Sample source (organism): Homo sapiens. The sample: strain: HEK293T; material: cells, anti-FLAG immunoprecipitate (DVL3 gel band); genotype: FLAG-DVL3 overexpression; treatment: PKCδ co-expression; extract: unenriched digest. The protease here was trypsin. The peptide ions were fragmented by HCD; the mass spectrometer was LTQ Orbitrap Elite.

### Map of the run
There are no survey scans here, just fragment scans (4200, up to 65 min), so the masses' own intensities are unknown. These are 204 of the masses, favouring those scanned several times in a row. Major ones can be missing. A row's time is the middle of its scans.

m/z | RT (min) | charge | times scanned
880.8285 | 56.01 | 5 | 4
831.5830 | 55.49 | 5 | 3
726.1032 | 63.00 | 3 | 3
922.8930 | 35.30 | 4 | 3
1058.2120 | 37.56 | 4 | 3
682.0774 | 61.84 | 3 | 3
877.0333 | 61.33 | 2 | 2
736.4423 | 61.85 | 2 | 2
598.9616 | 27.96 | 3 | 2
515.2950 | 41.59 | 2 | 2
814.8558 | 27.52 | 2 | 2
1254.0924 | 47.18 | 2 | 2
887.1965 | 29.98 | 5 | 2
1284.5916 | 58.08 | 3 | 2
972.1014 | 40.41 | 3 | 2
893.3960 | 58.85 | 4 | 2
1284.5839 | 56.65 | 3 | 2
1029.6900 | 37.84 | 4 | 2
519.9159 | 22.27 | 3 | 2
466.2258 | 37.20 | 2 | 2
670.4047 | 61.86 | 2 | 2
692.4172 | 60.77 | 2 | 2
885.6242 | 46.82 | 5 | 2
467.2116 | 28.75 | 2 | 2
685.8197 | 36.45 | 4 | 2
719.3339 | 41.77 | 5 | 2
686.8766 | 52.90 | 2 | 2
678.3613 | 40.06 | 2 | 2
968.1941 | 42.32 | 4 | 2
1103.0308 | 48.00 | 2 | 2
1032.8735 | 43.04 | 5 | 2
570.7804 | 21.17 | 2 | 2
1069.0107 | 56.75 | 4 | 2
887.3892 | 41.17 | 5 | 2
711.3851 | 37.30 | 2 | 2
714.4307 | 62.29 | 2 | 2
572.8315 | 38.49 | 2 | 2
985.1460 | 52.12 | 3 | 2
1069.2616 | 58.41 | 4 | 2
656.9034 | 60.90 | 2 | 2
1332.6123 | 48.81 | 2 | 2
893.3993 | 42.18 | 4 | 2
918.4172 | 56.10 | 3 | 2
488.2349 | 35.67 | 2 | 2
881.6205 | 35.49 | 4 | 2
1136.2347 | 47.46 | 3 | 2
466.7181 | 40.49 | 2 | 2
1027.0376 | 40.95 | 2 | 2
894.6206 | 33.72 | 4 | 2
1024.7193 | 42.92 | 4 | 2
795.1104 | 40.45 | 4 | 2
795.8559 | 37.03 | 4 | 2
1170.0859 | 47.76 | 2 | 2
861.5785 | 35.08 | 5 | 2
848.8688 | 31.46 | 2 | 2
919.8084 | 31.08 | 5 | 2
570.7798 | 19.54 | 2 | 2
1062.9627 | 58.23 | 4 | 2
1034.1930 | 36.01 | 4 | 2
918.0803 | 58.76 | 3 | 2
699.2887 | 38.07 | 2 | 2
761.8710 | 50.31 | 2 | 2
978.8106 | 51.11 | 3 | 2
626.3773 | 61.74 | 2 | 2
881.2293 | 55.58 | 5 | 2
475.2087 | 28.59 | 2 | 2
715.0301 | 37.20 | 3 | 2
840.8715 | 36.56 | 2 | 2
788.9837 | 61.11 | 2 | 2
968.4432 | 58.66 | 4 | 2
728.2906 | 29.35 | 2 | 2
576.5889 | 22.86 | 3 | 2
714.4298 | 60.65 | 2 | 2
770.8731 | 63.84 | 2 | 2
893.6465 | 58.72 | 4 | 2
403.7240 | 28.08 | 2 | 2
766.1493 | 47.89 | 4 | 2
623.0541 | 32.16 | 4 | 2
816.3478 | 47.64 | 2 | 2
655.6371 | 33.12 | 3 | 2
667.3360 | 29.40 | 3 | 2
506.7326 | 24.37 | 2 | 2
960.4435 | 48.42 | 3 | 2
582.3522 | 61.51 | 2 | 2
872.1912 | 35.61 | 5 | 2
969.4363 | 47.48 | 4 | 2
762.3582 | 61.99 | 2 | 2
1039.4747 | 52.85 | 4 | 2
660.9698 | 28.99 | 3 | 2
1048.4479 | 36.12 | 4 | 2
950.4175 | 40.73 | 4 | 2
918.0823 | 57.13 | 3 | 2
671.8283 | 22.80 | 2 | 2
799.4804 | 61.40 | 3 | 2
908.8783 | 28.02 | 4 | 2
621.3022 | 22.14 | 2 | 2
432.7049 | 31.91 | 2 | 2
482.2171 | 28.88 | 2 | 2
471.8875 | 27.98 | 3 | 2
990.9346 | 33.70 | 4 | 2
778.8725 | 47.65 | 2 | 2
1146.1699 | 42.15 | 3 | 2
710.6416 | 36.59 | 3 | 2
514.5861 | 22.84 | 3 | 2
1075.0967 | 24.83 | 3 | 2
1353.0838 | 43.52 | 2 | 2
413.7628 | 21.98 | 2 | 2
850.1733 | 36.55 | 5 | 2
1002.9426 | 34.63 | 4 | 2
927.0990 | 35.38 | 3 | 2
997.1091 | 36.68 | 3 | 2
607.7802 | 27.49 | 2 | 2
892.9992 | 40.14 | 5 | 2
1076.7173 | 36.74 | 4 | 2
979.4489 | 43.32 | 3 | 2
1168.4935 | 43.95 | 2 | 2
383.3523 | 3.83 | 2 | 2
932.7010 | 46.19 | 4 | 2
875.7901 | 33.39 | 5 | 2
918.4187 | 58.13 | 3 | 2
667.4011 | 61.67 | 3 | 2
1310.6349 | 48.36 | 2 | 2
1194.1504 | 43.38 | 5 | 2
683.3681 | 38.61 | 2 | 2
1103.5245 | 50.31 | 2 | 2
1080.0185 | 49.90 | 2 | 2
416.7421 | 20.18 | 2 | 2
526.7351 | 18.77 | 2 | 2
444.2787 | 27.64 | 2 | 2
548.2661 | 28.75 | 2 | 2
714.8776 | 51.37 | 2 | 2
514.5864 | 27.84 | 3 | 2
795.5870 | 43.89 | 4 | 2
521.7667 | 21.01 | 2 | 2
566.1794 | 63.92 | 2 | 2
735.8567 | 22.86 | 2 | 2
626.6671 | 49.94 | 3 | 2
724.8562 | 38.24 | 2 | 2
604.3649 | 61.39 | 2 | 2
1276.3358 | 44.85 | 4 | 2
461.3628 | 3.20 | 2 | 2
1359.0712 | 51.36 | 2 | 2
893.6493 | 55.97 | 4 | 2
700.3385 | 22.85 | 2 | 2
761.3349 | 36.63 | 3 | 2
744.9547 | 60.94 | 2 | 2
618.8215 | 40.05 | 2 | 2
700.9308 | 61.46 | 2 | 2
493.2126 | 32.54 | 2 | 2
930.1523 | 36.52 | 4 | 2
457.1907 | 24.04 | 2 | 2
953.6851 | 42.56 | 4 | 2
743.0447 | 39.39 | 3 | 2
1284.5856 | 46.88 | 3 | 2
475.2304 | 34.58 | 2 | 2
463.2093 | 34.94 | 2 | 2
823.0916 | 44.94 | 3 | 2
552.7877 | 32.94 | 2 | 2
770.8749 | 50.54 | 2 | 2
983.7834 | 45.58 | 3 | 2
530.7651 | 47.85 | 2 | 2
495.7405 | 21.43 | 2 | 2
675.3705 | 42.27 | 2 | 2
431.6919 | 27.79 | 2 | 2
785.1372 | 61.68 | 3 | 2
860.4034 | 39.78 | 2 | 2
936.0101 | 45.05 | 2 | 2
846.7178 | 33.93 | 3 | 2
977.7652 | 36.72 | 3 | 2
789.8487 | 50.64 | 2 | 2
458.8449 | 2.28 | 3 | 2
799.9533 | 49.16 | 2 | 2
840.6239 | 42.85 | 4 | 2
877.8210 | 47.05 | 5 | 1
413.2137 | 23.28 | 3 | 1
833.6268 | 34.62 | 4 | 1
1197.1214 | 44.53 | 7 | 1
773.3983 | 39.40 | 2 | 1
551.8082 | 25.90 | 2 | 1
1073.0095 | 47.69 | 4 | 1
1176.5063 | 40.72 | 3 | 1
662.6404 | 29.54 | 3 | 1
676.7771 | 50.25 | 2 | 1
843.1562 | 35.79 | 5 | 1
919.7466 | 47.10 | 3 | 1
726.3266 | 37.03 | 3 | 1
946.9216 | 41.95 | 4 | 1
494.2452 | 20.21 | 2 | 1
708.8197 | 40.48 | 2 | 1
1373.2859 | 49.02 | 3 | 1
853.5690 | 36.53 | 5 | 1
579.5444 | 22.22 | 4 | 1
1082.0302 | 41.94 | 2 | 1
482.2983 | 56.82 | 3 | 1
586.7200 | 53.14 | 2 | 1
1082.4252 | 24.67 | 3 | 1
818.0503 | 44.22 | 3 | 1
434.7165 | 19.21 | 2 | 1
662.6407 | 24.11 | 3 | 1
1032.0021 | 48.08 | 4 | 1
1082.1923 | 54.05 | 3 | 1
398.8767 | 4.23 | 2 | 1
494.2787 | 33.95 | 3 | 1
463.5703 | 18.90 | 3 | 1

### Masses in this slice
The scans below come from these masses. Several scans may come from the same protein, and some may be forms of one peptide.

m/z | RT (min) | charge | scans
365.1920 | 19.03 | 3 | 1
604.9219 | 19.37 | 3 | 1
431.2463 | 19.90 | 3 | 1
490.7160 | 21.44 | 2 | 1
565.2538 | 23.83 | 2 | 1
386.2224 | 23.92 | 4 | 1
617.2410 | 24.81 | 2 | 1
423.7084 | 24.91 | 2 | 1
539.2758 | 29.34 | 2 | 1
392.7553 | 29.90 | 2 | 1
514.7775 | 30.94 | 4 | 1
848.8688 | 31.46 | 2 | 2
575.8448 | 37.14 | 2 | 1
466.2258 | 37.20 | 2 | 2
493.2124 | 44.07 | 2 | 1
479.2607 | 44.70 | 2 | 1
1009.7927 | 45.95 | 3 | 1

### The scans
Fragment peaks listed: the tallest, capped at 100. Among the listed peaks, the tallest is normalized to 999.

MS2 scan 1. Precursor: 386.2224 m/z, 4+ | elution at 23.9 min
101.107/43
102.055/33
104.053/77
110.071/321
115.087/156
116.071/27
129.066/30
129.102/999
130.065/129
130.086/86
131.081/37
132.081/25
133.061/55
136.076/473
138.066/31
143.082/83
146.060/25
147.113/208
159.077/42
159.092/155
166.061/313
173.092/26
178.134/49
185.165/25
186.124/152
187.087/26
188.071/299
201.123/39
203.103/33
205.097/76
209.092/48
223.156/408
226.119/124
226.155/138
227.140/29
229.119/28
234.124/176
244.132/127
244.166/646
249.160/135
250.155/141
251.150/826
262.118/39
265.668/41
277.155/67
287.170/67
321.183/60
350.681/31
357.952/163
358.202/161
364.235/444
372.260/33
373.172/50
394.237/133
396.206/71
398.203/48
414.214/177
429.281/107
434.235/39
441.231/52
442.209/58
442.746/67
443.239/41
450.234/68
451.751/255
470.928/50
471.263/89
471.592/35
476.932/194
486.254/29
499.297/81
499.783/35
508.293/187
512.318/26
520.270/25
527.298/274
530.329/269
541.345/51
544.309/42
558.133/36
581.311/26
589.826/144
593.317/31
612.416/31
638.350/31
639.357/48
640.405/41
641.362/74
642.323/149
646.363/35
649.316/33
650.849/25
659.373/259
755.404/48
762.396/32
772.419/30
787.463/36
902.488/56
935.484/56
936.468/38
Peptide call: IHIYLDKETGKPK (prob. 0.99)
Peak identities:
  101.107 imm K
  102.055 imm E
  110.071 imm H
  129.102 y1-H2O
  130.086 y1-NH3
  131.081 int(TG-CO)
  136.076 imm Y
  147.113 y1
  159.077 int(TG)
  186.124 int(GK)
  201.123 int(LD-CO)
  223.156 a2
  226.155 y2-H2O
  227.140 y2-NH3
  229.119 int(LD)
  244.132 int(DK)
  244.166 y2
  249.160 int(IY-CO)
  251.150 b2
  265.668 y5++
  277.155 int(IY)
  287.170 int(TGK)
  321.183 y6-H2O++
  357.952 y12++++
  358.202 y12++++ M+1
  364.235 b3
  372.260 y3
  373.172 int(DKE)
  394.237 y7++
  414.214 int(HIY)
  429.281 y4
  442.746 y8-H2O++
  443.239 y8-NH3++
  451.751 y8++
  476.932 y12+++
  486.254 int(LDKE)
  499.783 y9-NH3++
  508.293 y9++
  512.318 y5-H2O
  527.298 b4
  530.329 y5
  581.311 y10-NH3++
  589.826 y10++
  641.362 y6-H2O
  646.363 y11++
  659.373 y6
  755.404 b6
  787.463 y7
  902.488 y8

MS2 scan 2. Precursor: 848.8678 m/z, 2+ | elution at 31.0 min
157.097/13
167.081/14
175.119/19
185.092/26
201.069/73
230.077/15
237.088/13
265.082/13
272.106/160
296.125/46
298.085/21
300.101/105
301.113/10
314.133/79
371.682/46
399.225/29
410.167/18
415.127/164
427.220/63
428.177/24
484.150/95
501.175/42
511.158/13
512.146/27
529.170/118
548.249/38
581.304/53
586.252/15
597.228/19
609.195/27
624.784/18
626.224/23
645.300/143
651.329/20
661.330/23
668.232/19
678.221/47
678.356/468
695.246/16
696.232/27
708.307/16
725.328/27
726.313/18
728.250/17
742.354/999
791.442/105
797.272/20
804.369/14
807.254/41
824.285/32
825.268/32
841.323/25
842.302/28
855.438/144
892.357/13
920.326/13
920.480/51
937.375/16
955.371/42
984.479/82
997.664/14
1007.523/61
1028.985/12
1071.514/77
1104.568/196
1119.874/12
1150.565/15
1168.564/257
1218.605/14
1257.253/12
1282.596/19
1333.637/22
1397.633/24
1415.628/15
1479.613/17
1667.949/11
Peptide call: C[+125.0477]ADNPSELPPPM[+15.9949]ER (prob. 0.90)
Peak identities:
  157.097 int(PS-CO)
  167.081 int(PS-H2O)
  175.119 y1
  185.092 int(PS)
  201.069 a1
  230.077 int(DN)
  272.106 a2
  296.125 int(PSE-H2O)
  300.101 b2
  301.113 int(ADN)
  314.133 int(PSE)
  415.127 b3
  427.220 int(PSEL)
  428.177 int(NPSE)
  501.175 a4
  511.158 b4-H2O
  512.146 b4-NH3
  529.170 b4
  548.249 y4
  581.304 y5-CH4SO
  609.195 b5-NH3
  626.224 b5
  645.300 y5
  678.356 y6-CH4SO
  695.246 b6-H2O
  696.232 b6-NH3
  725.328 y6-NH3
  742.354 y6
  791.442 y7-CH4SO
  824.285 b7-H2O
  825.268 b7-NH3
  842.302 b7
  855.438 y7
  920.480 y8-CH4SO
  937.375 b8-H2O
  984.479 y8
  1071.514 y9
  1104.568 y10-CH4SO
  1168.564 y10
  1218.605 y11-CH4SO
  1282.596 y11
  1333.637 y12-CH4SO
  1397.633 y12

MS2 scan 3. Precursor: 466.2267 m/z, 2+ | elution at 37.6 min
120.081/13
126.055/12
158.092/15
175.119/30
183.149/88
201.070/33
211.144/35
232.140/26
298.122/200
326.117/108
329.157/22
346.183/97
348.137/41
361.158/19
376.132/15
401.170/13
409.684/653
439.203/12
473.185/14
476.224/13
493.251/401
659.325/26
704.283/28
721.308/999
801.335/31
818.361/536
Peptide call: LPC[+125.0477]FNGR (prob. 0.90)
Peak identities:
  120.081 imm F
  158.092 y1-NH3
  175.119 y1
  183.149 a2
  211.144 b2
  232.140 y2
  298.122 int(PC[+125.0477]-CO)
  326.117 int(PC[+125.0477])
  329.157 y3-NH3
  346.183 y3
  348.137 int(C[+125.0477]F-CO)
  361.158 y5++
  376.132 int(C[+125.0477]F)
  401.170 y6-NH3++
  409.684 y6++
  439.203 b3
  473.185 int(PC[+125.0477]F)
  476.224 y4-NH3
  493.251 y4
  704.283 y5-NH3
  721.308 y5
  801.335 y6-NH3
  818.361 y6

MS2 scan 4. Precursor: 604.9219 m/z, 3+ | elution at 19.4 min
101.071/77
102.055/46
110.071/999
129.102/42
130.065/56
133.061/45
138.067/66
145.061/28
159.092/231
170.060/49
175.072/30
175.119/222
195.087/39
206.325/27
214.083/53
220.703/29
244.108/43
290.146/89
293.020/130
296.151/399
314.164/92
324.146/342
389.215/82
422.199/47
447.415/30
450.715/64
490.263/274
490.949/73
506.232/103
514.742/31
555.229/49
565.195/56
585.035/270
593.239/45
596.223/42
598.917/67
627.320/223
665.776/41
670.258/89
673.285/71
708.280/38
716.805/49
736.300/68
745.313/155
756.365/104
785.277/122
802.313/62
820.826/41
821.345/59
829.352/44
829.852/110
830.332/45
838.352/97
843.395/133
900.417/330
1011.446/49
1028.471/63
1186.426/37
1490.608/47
Peptide call: HWGSSDDQGSEHTVDR (prob. 0.99)
Peak identities:
  101.071 imm Q
  102.055 imm E
  110.071 imm H
  145.061 int(GS)
  159.092 imm W
  175.072 int(SS)
  175.119 y1
  244.108 int(WG)
  290.146 y2
  296.151 a2
  314.164 y5++
  324.146 b2
  389.215 y3
  422.199 y7++
  450.715 y8++
  490.263 y4
  506.232 y9-NH3++
  514.742 y9++
  555.229 b5
  598.917 prec-H2O+++
  627.320 y5
  670.258 b6
  673.285 y12++
  716.805 y13++
  736.300 y14-H2O++
  745.313 y14++
  756.365 y6
  829.352 y15-H2O++
  838.352 y15++
  843.395 y7
  900.417 y8
  1011.446 y9-NH3
  1028.471 y9

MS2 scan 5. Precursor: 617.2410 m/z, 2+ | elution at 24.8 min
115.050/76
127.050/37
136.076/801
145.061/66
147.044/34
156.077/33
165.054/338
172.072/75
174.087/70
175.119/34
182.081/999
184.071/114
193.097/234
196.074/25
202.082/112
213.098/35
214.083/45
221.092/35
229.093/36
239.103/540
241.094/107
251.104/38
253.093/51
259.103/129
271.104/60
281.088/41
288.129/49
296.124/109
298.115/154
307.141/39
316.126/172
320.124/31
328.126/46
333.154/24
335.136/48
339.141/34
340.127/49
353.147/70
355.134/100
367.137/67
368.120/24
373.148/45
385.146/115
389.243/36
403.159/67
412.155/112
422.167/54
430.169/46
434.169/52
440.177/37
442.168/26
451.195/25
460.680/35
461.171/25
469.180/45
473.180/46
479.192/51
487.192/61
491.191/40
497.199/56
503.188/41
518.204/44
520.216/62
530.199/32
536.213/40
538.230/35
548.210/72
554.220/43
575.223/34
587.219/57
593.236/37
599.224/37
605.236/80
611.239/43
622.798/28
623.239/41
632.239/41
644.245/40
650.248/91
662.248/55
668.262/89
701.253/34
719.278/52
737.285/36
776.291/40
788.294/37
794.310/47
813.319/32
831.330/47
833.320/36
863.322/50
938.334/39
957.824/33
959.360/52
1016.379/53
Peptide call: GGSGGSYGGGGSGGGY (prob. 0.99)
Peak identities:
  115.050 b2
  127.050 int(GS-H2O)
  136.076 imm Y
  145.061 int(GS)
  172.072 int(GGG)
  174.087 a3
  182.081 y1
  184.071 b3-H2O
  202.082 b3
  221.092 y2-H2O
  229.093 int(GGGG)
  239.103 y2
  241.094 b4-H2O
  251.104 int(SY)
  259.103 b4
  288.129 a5
  296.124 y3
  298.115 b5-H2O
  316.126 b5
  335.136 y4-H2O
  353.147 y4
  385.146 b6-H2O
  403.159 b6
  422.167 y5-H2O
  440.177 y5
  479.192 y6-H2O
  497.199 y6
  536.213 y7-H2O
  548.210 b7-H2O
  554.220 y7
  593.236 y8-H2O
  605.236 b8-H2O
  611.239 y8
  623.239 b8
  650.248 y9-H2O
  662.248 b9-H2O
  668.262 y9
  719.278 b10-H2O
  737.285 b10
  776.291 b11-H2O
  794.310 b11
  813.319 y10-H2O
  831.330 y10
  863.322 b12-H2O

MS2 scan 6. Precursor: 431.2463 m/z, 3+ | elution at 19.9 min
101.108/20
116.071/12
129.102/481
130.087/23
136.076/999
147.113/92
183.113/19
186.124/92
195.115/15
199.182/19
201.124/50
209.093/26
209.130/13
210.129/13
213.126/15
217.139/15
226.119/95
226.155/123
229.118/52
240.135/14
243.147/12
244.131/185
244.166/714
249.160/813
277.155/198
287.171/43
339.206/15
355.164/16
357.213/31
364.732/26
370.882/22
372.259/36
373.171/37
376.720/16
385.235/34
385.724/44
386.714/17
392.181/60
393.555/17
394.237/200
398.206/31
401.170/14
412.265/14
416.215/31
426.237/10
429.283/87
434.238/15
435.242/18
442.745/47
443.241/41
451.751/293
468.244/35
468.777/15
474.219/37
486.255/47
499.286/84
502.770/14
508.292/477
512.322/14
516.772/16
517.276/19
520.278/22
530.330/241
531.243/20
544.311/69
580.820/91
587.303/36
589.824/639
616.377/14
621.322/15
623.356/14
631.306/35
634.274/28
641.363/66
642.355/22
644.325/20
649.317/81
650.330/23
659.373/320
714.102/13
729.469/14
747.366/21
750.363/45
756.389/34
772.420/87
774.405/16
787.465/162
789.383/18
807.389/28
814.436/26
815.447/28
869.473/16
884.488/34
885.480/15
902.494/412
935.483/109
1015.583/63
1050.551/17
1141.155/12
Relative to scan 1, this peptide measures about 250.14 Da lighter. Shared peaks include scan 1's y5, y6, y7, y7++, y8, y8++, y9++ and y10++. Shifted by that mass, divided by the ion's charge: scan 1's b4 to 277.155 (b2 here), y12+++ to 393.555 (y10+++ here).
Peptide call: IYLDKETGKPK (prob. 0.99)
Peak identities:
  101.108 imm K
  129.102 y1-H2O
  130.087 y1-NH3
  136.076 imm Y
  147.113 y1
  186.124 int(GK)
  201.124 int(LD-CO)
  226.155 y2-H2O
  229.118 int(LD)
  244.131 int(DK)
  244.166 y2
  249.160 a2
  277.155 b2
  287.171 int(TGK)
  355.164 int(DKE-H2O)
  357.213 int(LDK)
  372.259 y3
  373.171 int(DKE)
  385.235 y7-H2O++
  385.724 y7-NH3++
  392.181 int(YLD)
  393.555 y10+++
  394.237 y7++
  416.215 int(KETG)
  429.283 y4
  442.745 y8-H2O++
  443.241 y8-NH3++
  451.751 y8++
  474.219 int(DKET)
  486.255 int(LDKE)
  499.286 y9-H2O++
  508.292 y9++
  512.322 y5-H2O
  520.278 int(YLDK)
  530.330 y5
  580.820 y10-H2O++
  589.824 y10++
  641.363 y6-H2O
  659.373 y6
  787.465 y7
  884.488 y8-H2O
  902.494 y8
  1015.583 y9

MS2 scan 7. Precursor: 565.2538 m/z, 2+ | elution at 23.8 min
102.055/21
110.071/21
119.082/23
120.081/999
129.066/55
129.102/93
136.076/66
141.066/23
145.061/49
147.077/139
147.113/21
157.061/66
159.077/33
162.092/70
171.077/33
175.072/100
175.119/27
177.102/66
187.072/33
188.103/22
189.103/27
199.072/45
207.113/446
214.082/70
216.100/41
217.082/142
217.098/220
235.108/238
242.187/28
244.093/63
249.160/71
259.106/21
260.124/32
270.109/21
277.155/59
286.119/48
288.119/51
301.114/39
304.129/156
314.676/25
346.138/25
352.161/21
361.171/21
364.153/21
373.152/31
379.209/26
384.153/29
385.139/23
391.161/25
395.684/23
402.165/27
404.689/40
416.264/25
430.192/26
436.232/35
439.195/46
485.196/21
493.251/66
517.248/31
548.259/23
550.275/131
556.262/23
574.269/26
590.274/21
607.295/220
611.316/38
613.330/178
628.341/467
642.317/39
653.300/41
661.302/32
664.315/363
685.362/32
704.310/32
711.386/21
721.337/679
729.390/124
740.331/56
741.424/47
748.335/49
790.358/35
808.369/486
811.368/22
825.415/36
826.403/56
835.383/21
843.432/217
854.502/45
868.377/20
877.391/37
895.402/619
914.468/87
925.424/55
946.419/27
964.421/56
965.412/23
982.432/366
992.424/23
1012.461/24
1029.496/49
Peptide call: FSSSGGGGGGGRF (prob. 0.99)
Peak identities:
  120.081 imm F
  145.061 int(SG)
  147.077 int(SS-CO)
  157.061 int(SS-H2O)
  175.072 int(SS)
  207.113 a2
  217.098 b2-H2O
  235.108 b2
  259.106 int(SGGG)
  304.129 b3-H2O
  361.171 y9++
  379.209 y3
  391.161 b4-H2O
  395.684 y10-H2O++
  404.689 y10++
  436.232 y4
  439.195 y11-H2O++
  493.251 y5
  550.275 y6
  590.274 y7-NH3
  607.295 y7
  664.315 y8
  704.310 y9-NH3
  721.337 y9
  790.358 y10-H2O
  808.369 y10
  877.391 y11-H2O
  895.402 y11
  946.419 b12-H2O
  964.421 b12
  965.412 y12-NH3
  982.432 y12

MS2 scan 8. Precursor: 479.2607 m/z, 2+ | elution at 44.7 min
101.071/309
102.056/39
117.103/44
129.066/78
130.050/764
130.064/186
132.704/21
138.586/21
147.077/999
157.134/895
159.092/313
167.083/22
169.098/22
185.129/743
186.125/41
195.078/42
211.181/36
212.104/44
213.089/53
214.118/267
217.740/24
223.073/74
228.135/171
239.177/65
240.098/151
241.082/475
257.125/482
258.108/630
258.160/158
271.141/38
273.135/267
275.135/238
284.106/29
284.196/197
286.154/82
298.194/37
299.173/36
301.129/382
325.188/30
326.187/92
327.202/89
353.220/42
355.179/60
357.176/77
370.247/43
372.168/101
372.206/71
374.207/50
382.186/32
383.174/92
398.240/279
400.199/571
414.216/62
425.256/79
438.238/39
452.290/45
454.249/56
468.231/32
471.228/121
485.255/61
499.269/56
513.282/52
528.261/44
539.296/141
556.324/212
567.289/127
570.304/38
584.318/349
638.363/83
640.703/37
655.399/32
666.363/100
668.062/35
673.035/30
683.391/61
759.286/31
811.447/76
Peptide call: WNVLGLQGA (prob. 0.99)
Peak identities:
  101.071 imm Q
  129.066 y2-H2O
  147.077 y2
  159.092 imm W
  257.125 y3-H2O
  258.108 y3-NH3
  273.135 a2
  275.135 y3
  284.106 b2-NH3
  284.196 int(LGL)
  299.173 int(GLQ)
  301.129 b2
  327.202 int(NVL)
  372.206 a3
  382.186 b3-H2O
  383.174 b3-NH3
  400.199 b3
  513.282 b4
  570.304 b5
  666.363 b6-NH3
  683.391 b6
  811.447 b7

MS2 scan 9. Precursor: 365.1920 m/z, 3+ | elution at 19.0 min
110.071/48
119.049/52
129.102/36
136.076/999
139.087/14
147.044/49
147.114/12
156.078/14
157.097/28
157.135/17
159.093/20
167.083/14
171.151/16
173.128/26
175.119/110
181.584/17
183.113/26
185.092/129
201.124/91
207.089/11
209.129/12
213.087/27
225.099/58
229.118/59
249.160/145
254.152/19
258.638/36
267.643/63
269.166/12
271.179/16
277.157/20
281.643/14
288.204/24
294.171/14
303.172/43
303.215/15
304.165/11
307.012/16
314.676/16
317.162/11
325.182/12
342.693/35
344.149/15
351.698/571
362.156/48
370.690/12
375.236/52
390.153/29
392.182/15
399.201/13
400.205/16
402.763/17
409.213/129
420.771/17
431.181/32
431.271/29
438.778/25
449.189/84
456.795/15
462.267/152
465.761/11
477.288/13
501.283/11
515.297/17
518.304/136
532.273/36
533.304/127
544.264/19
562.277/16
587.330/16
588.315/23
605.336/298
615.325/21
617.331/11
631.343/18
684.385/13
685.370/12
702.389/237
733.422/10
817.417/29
Peptide call: YLDPSSQKR (prob. 0.99)
Peak identities:
  136.076 imm Y
  157.097 int(PS-CO)
  167.083 int(PS-H2O)
  175.119 y1
  185.092 int(PS)
  201.124 int(LD-CO)
  213.087 int(DP)
  229.118 int(LD)
  249.160 a2
  277.157 b2
  294.171 y5-H2O++
  303.172 y5++
  303.215 y2
  342.693 y6-H2O++
  351.698 y6++
  392.182 b3
  400.205 y7-H2O++
  409.213 y7++
  431.271 y3
  501.283 y4-NH3
  518.304 y4
  587.330 y5-H2O
  588.315 y5-NH3
  605.336 y5
  684.385 y6-H2O
  685.370 y6-NH3
  702.389 y6
  817.417 y7

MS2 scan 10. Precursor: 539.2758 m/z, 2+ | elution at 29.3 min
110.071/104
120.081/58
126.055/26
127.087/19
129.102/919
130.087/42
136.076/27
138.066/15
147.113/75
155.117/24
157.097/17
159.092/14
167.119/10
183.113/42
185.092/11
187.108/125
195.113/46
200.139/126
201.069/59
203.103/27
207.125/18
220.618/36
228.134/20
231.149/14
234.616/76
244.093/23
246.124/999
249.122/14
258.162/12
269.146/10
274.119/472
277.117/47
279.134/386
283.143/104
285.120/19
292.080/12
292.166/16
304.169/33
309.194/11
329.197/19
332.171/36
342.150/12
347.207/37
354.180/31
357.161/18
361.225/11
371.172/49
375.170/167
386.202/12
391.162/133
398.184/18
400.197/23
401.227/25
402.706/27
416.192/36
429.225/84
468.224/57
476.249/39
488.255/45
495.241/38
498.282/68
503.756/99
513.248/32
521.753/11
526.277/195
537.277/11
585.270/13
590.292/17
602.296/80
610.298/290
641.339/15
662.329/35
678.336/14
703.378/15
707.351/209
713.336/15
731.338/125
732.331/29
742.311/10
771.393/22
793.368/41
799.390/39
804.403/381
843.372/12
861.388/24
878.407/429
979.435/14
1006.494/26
Peptide call: AKFENLC[+125.0477]K (prob. 0.90)
Peak identities:
  120.081 imm F
  129.102 y1-H2O
  130.087 y1-NH3
  147.113 y1
  183.113 b2-NH3
  200.139 b2
  329.197 b3-H2O
  347.207 b3
  357.161 y2-H2O
  375.170 y2
  391.162 int(FEN)
  476.249 b4
  488.255 y3
  495.241 y7-NH3++
  503.756 y7++
  585.270 y4-NH3
  590.292 b5
  602.296 y4
  703.378 b6
  713.336 y5-H2O
  731.338 y5
  861.388 y6-NH3
  878.407 y6
  1006.494 y7

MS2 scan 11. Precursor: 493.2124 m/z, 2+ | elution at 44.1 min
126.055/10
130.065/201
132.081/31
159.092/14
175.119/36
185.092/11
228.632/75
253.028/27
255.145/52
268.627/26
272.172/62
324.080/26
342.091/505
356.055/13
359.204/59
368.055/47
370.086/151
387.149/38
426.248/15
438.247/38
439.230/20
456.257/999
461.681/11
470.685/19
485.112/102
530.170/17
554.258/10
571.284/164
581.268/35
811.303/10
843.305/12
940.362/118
Peptide call: C[+125.0477]WDPSPR (prob. 0.90)
Peak identities:
  159.092 imm W
  175.119 y1
  185.092 int(PS)
  228.632 y4++
  255.145 y2-NH3
  272.172 y2
  359.204 y3
  387.149 a2
  438.247 y4-H2O
  439.230 y4-NH3
  456.257 y4
  530.170 b3
  554.258 y5-NH3
  571.284 y5
  811.303 b6

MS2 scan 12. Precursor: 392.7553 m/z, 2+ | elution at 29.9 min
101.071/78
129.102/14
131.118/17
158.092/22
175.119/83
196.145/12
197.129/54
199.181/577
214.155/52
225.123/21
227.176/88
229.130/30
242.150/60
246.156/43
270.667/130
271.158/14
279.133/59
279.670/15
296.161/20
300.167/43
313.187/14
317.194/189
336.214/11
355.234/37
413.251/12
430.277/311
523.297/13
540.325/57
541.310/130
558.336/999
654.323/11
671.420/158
Peptide call: LIQIAAR (prob. 0.99)
Peak identities:
  101.071 imm Q
  158.092 y1-NH3
  175.119 y1
  199.181 a2
  214.155 int(IQ-CO)
  227.176 b2
  229.130 y2-NH3
  242.150 int(IQ)
  246.156 y2
  271.158 y5-NH3++
  279.670 y5++
  300.167 y3-NH3
  313.187 int(QIA)
  317.194 y3
  336.214 y6++
  355.234 b3
  413.251 y4-NH3
  430.277 y4
  541.310 y5-NH3
  558.336 y5
  671.420 y6

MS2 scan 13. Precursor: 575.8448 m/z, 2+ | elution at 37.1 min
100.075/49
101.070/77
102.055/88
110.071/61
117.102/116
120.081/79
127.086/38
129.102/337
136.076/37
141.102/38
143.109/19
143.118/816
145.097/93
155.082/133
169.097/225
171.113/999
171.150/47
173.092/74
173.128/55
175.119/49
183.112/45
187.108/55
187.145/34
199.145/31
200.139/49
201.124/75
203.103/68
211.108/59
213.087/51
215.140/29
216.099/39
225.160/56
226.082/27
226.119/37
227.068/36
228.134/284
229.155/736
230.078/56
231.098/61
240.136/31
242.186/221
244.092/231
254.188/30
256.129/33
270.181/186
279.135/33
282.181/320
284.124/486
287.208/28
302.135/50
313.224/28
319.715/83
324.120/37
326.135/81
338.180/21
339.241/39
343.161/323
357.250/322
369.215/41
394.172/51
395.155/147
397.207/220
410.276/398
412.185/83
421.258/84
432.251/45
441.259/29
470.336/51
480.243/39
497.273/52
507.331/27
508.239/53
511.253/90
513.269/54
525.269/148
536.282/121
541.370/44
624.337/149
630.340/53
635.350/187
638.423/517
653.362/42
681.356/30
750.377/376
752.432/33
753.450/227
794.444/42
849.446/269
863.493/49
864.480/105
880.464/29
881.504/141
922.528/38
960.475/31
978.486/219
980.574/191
Peptide call: AVVQDPALKPL (prob. 0.99)
Peak identities:
  101.070 imm Q
  143.118 a2
  171.113 b2
  229.155 y2
  242.186 a3
  270.181 b3
  282.181 int(PAL)
  284.124 int(DPA)
  313.224 int(ALK)
  319.715 y6++
  339.241 y3-H2O
  343.161 int(VQD)
  357.250 y3
  397.207 int(DPAL)
  410.276 int(PALK)
  412.185 int(QDPA)
  432.251 y8-H2O++
  441.259 y8++
  470.336 y4
  507.331 int(PALKP)
  513.269 b5
  541.370 y5
  638.423 y6
  653.362 a7
  681.356 b7
  753.450 y7
  794.444 b8
  863.493 y8-H2O
  864.480 y8-NH3
  881.504 y8
  922.528 b9
  980.574 y9

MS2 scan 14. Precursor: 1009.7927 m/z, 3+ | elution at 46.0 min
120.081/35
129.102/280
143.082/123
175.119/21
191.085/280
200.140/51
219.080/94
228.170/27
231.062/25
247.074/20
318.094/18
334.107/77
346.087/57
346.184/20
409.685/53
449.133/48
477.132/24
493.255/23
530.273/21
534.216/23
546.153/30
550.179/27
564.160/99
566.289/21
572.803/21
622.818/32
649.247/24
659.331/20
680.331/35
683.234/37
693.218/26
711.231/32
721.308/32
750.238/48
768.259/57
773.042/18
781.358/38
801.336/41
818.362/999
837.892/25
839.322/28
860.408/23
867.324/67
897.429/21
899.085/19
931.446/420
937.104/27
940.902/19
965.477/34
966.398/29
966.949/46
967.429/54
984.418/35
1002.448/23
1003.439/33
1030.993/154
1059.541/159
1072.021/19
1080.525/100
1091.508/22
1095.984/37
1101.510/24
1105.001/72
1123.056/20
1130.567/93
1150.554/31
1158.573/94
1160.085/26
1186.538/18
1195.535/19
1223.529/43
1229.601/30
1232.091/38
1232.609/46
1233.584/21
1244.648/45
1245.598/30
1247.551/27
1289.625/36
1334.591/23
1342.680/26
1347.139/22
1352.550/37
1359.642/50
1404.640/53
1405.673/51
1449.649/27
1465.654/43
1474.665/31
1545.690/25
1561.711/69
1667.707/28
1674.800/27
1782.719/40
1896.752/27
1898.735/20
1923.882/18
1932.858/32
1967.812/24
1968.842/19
Peptide call: SMDDDFGVVKEEISDDNAKLPC[+125.0477]FNGR isolated at M+1 (prob. 0.90)
Peak identities:
  120.081 imm F
  175.119 y1
  191.085 a2
  200.140 int(AK)
  219.080 b2
  228.170 int(VK)
  231.062 int(DD)
  247.074 int(MD)
  318.094 int(SDD)
  334.107 b3
  346.087 int(DDD)
  346.184 y3
  409.685 y6++
  449.133 b4
  477.132 int(MDDD)
  493.255 y4
  530.273 y8++
  546.153 b5-H2O
  564.160 b5
  622.818 y10++
  680.331 y11++
  683.234 a6
  693.218 b6-H2O
  711.231 b6
  721.308 y5
  750.238 b7-H2O
  768.259 b7
  781.358 y13++
  801.336 y6-NH3
  818.362 y6
  837.892 y14++
  839.322 a8
  867.324 b8
  931.446 y7
  966.398 b9
  966.949 y16++
  984.418 b18++
  1003.439 prec-H2O+++
  1030.993 y17++
  1059.541 y8
  1072.021 y18-NH3++
  1080.525 y18++
  1095.984 b20-H2O++
  1105.001 b20++
  1130.567 y9
  1158.573 y20++
  1195.535 a11
  1223.529 b11
  1232.091 y21++
  1289.625 y22++
  1347.139 y23++
  1352.550 b12
  1359.642 y11
  1404.640 y24++
  1465.654 b13
  1474.665 y12
  1561.711 y13
  1667.707 b15
  1674.800 y14
  1782.719 b16
  1896.752 b17
  1932.858 y16
  1967.812 b18

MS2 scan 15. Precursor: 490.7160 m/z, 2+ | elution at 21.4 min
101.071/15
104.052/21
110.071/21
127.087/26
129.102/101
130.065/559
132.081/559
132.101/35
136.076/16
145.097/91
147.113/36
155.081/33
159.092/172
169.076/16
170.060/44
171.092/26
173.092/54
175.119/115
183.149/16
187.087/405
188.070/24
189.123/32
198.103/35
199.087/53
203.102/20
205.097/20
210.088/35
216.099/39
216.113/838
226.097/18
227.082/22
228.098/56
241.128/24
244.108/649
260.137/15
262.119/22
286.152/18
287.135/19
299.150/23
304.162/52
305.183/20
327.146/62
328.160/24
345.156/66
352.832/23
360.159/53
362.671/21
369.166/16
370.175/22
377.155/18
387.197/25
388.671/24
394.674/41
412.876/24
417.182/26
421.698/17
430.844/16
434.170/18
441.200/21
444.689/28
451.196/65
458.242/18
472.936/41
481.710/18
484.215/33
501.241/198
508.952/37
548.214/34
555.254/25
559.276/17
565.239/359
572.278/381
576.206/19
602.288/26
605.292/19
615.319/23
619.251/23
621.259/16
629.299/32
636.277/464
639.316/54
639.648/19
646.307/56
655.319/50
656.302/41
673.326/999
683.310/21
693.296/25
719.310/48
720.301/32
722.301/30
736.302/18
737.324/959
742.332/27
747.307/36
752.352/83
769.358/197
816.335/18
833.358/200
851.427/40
Peptide call: GWTANM(+15.99)ER (prob. 0.99)
Peak identities:
  104.052 imm M
  145.097 int(TA-CO)
  155.081 int(TA-H2O)
  159.092 imm W
  173.092 int(TA)
  175.119 y1
  216.113 a2
  226.097 b2-H2O
  244.108 b2
  286.152 y2-H2O
  287.135 y2-NH3
  304.162 y2
  327.146 b3-H2O
  345.156 b3
  360.159 y6-H2O++
  369.166 y6++
  387.197 y3-CH4SO
  434.170 y3-NH3
  451.196 y3
  481.710 prec-H2O++
  501.241 y4-CH4SO
  548.214 y4-NH3
  565.239 y4
  572.278 y5-CH4SO
  619.251 y5-NH3
  636.277 y5
  673.326 y6-CH4SO
  719.310 y6-H2O
  720.301 y6-NH3
  737.324 y6

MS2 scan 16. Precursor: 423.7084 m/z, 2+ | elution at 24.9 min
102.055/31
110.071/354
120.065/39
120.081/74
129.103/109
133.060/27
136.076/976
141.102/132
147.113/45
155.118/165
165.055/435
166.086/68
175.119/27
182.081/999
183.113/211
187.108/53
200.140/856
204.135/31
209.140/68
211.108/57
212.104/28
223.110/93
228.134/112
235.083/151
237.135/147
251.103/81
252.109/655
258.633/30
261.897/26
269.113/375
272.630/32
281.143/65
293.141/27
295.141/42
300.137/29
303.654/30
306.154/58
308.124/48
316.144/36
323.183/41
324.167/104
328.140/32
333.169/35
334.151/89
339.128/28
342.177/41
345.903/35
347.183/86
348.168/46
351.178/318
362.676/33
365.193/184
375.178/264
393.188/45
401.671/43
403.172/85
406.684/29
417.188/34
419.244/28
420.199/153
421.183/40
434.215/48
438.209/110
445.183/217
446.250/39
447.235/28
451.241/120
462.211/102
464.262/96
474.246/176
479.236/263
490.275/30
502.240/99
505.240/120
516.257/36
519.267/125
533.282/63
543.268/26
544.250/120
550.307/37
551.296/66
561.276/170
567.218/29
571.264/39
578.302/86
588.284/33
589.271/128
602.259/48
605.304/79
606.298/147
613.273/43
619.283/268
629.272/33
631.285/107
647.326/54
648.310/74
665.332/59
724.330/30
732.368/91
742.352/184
Peptide call: NLNHVSY (prob. 0.99)
Peak identities:
  110.071 imm H
  136.076 imm Y
  182.081 y1
  187.108 int(VS)
  200.140 a2
  209.140 int(HV-CO)
  211.108 b2-NH3
  228.134 b2
  237.135 int(HV)
  251.103 y2-H2O
  252.109 int(NH)
  269.113 y2
  281.143 b5-NH3++
  324.167 b3-H2O
  333.169 b6++
  342.177 b3
  351.178 int(NHV)
  365.193 int(LNH)
  438.209 int(NHVS)
  451.241 a4
  462.211 b4-NH3
  464.262 int(LNHV)
  479.236 b4
  505.240 y4
  550.307 a5
  561.276 b5-NH3
  578.302 b5
  602.259 y5-NH3
  619.283 y5
  647.326 b6-H2O
  648.310 b6-NH3
  665.332 b6
  732.368 y6

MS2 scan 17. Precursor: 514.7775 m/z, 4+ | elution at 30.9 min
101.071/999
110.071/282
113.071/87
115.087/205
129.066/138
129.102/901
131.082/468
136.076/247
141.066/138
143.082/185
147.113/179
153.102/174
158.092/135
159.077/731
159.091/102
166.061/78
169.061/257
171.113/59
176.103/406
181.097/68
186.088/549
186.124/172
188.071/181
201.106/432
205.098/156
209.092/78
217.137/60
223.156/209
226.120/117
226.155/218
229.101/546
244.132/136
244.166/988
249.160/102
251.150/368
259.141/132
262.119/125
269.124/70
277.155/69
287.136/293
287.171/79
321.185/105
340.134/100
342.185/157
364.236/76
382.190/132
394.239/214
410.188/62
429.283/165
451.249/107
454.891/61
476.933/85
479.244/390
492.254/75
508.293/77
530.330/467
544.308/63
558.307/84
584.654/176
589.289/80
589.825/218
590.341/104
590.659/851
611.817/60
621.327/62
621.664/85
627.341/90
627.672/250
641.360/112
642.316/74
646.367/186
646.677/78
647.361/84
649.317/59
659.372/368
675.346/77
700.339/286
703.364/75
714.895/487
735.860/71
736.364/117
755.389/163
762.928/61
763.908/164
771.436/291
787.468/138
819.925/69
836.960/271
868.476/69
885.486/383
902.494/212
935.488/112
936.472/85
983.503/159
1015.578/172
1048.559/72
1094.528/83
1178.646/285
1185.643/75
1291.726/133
Relative to scan 1, this peptide measures about 514.22 Da heavier. Shared peaks include scan 1's y6, y7, y7++, y8, y9++, y10++, y11++ and y12+++.
Peptide call: TGQPMIHIYLDKETGKPK (prob. 0.99)
Peak identities:
  101.071 imm Q
  110.071 imm H
  129.102 y1-H2O
  131.082 a2
  136.076 imm Y
  141.066 b2-H2O
  147.113 y1
  158.092 int(GQ-CO)
  159.077 b2
  186.088 int(GQ)
  186.124 int(GK)
  201.106 int(PM-CO)
  223.156 int(IH-CO)
  226.120 int(QP)
  226.155 y2-H2O
  229.101 int(PM)
  244.166 y2
  249.160 int(IY-CO)
  251.150 int(IH)
  259.141 a3
  269.124 b3-H2O
  277.155 int(IY)
  287.136 b3
  287.171 int(TGK)
  321.185 y6-H2O++
  342.185 int(PMI)
  364.236 int(IHI)
  382.190 int(MIH)
  394.239 y7++
  429.283 y4
  476.933 y12+++
  479.244 int(PMIH)
  508.293 y9++
  530.330 y5
  558.307 y14+++
  589.825 y10++
  590.659 y15+++
  641.360 y6-H2O
  646.367 y11++
  659.372 y6
  714.895 y12++
  755.389 int(PMIHIY)
  762.928 y13-NH3++
  771.436 y13++
  787.468 y7
  836.960 y14++
  885.486 y15++
  902.494 y8
  1015.578 y9
  1178.646 y10
  1291.726 y11

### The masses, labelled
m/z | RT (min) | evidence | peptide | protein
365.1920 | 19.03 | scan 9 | YLDPSSQKR | NAA15
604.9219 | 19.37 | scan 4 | HWGSSDDQGSEHTVDR | CA2 of Bos taurus, a contaminant
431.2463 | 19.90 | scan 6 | IYLDKETGKPK | EWSR1
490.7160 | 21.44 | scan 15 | GWTANM(+15.99)ER | HSP90AB1 (or a close relative)
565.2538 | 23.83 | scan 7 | FSSSGGGGGGGRF | KRT9 (or a close relative), a contaminant
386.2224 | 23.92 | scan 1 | IHIYLDKETGKPK | EWSR1
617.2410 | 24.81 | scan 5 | GGSGGSYGGGGSGGGY | KRT9 (or a close relative), a contaminant
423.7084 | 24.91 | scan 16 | NLNHVSY | GLUD1 (or a close relative)
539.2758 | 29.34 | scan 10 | AKFENLC[+125.0477]K | HSP90AB1 (or a close relative)
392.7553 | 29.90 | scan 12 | LIQIAAR | HNRNPUL1
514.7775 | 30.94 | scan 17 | TGQPMIHIYLDKETGKPK | EWSR1
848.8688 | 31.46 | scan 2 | C[+125.0477]ADNPSELPPPM[+15.9949]ER | DVL3
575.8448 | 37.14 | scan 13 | AVVQDPALKPL | CA2 of Bos taurus, a contaminant
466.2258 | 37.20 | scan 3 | LPC[+125.0477]FNGR | DVL3 (or a close relative)
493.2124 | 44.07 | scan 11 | C[+125.0477]WDPSPR | DVL3
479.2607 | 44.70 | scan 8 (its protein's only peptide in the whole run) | WNVLGLQGA | ADAR (or a close relative) (rests on one peptide)
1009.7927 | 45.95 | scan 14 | SMDDDFGVVKEEISDDNAKLPC[+125.0477]FNGR isolated at M+1 | DVL3

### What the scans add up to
- Scans 1, 6 and 17: 3 peptides of RNA-binding protein EWS (EWSR1, Q01844). These scans cover residues 393-410 of its 656 residues.
- Scans 2, 3, 11 and 14: 4 peptides of Segment polarity protein dishevelled homolog DVL-3 (DVL3, Q92997). These scans cover residues 48-73, 92-105 and 336-342 of its 716 residues. 1 of the peptides could also come from a close relative.
- Scans 4 and 13: 2 peptides of Carbonic anhydrase 2 (CA2, P00921, Bos taurus), a common contaminant. These scans cover residues 37-47 and 96-111 of its 260 residues.
- Scans 5 and 7: 2 peptides of Keratin, type I cytoskeletal 9 (KRT9, P35527), a common contaminant. These scans cover residues 35-47 and 491-506 of its 623 residues.
- Scans 10 and 15: 2 peptides of Heat shock protein HSP 90-beta (HSP90AB1, P08238). These scans cover residues 558-565 and 597-604 of its 724 residues. Each could also come from a close relative.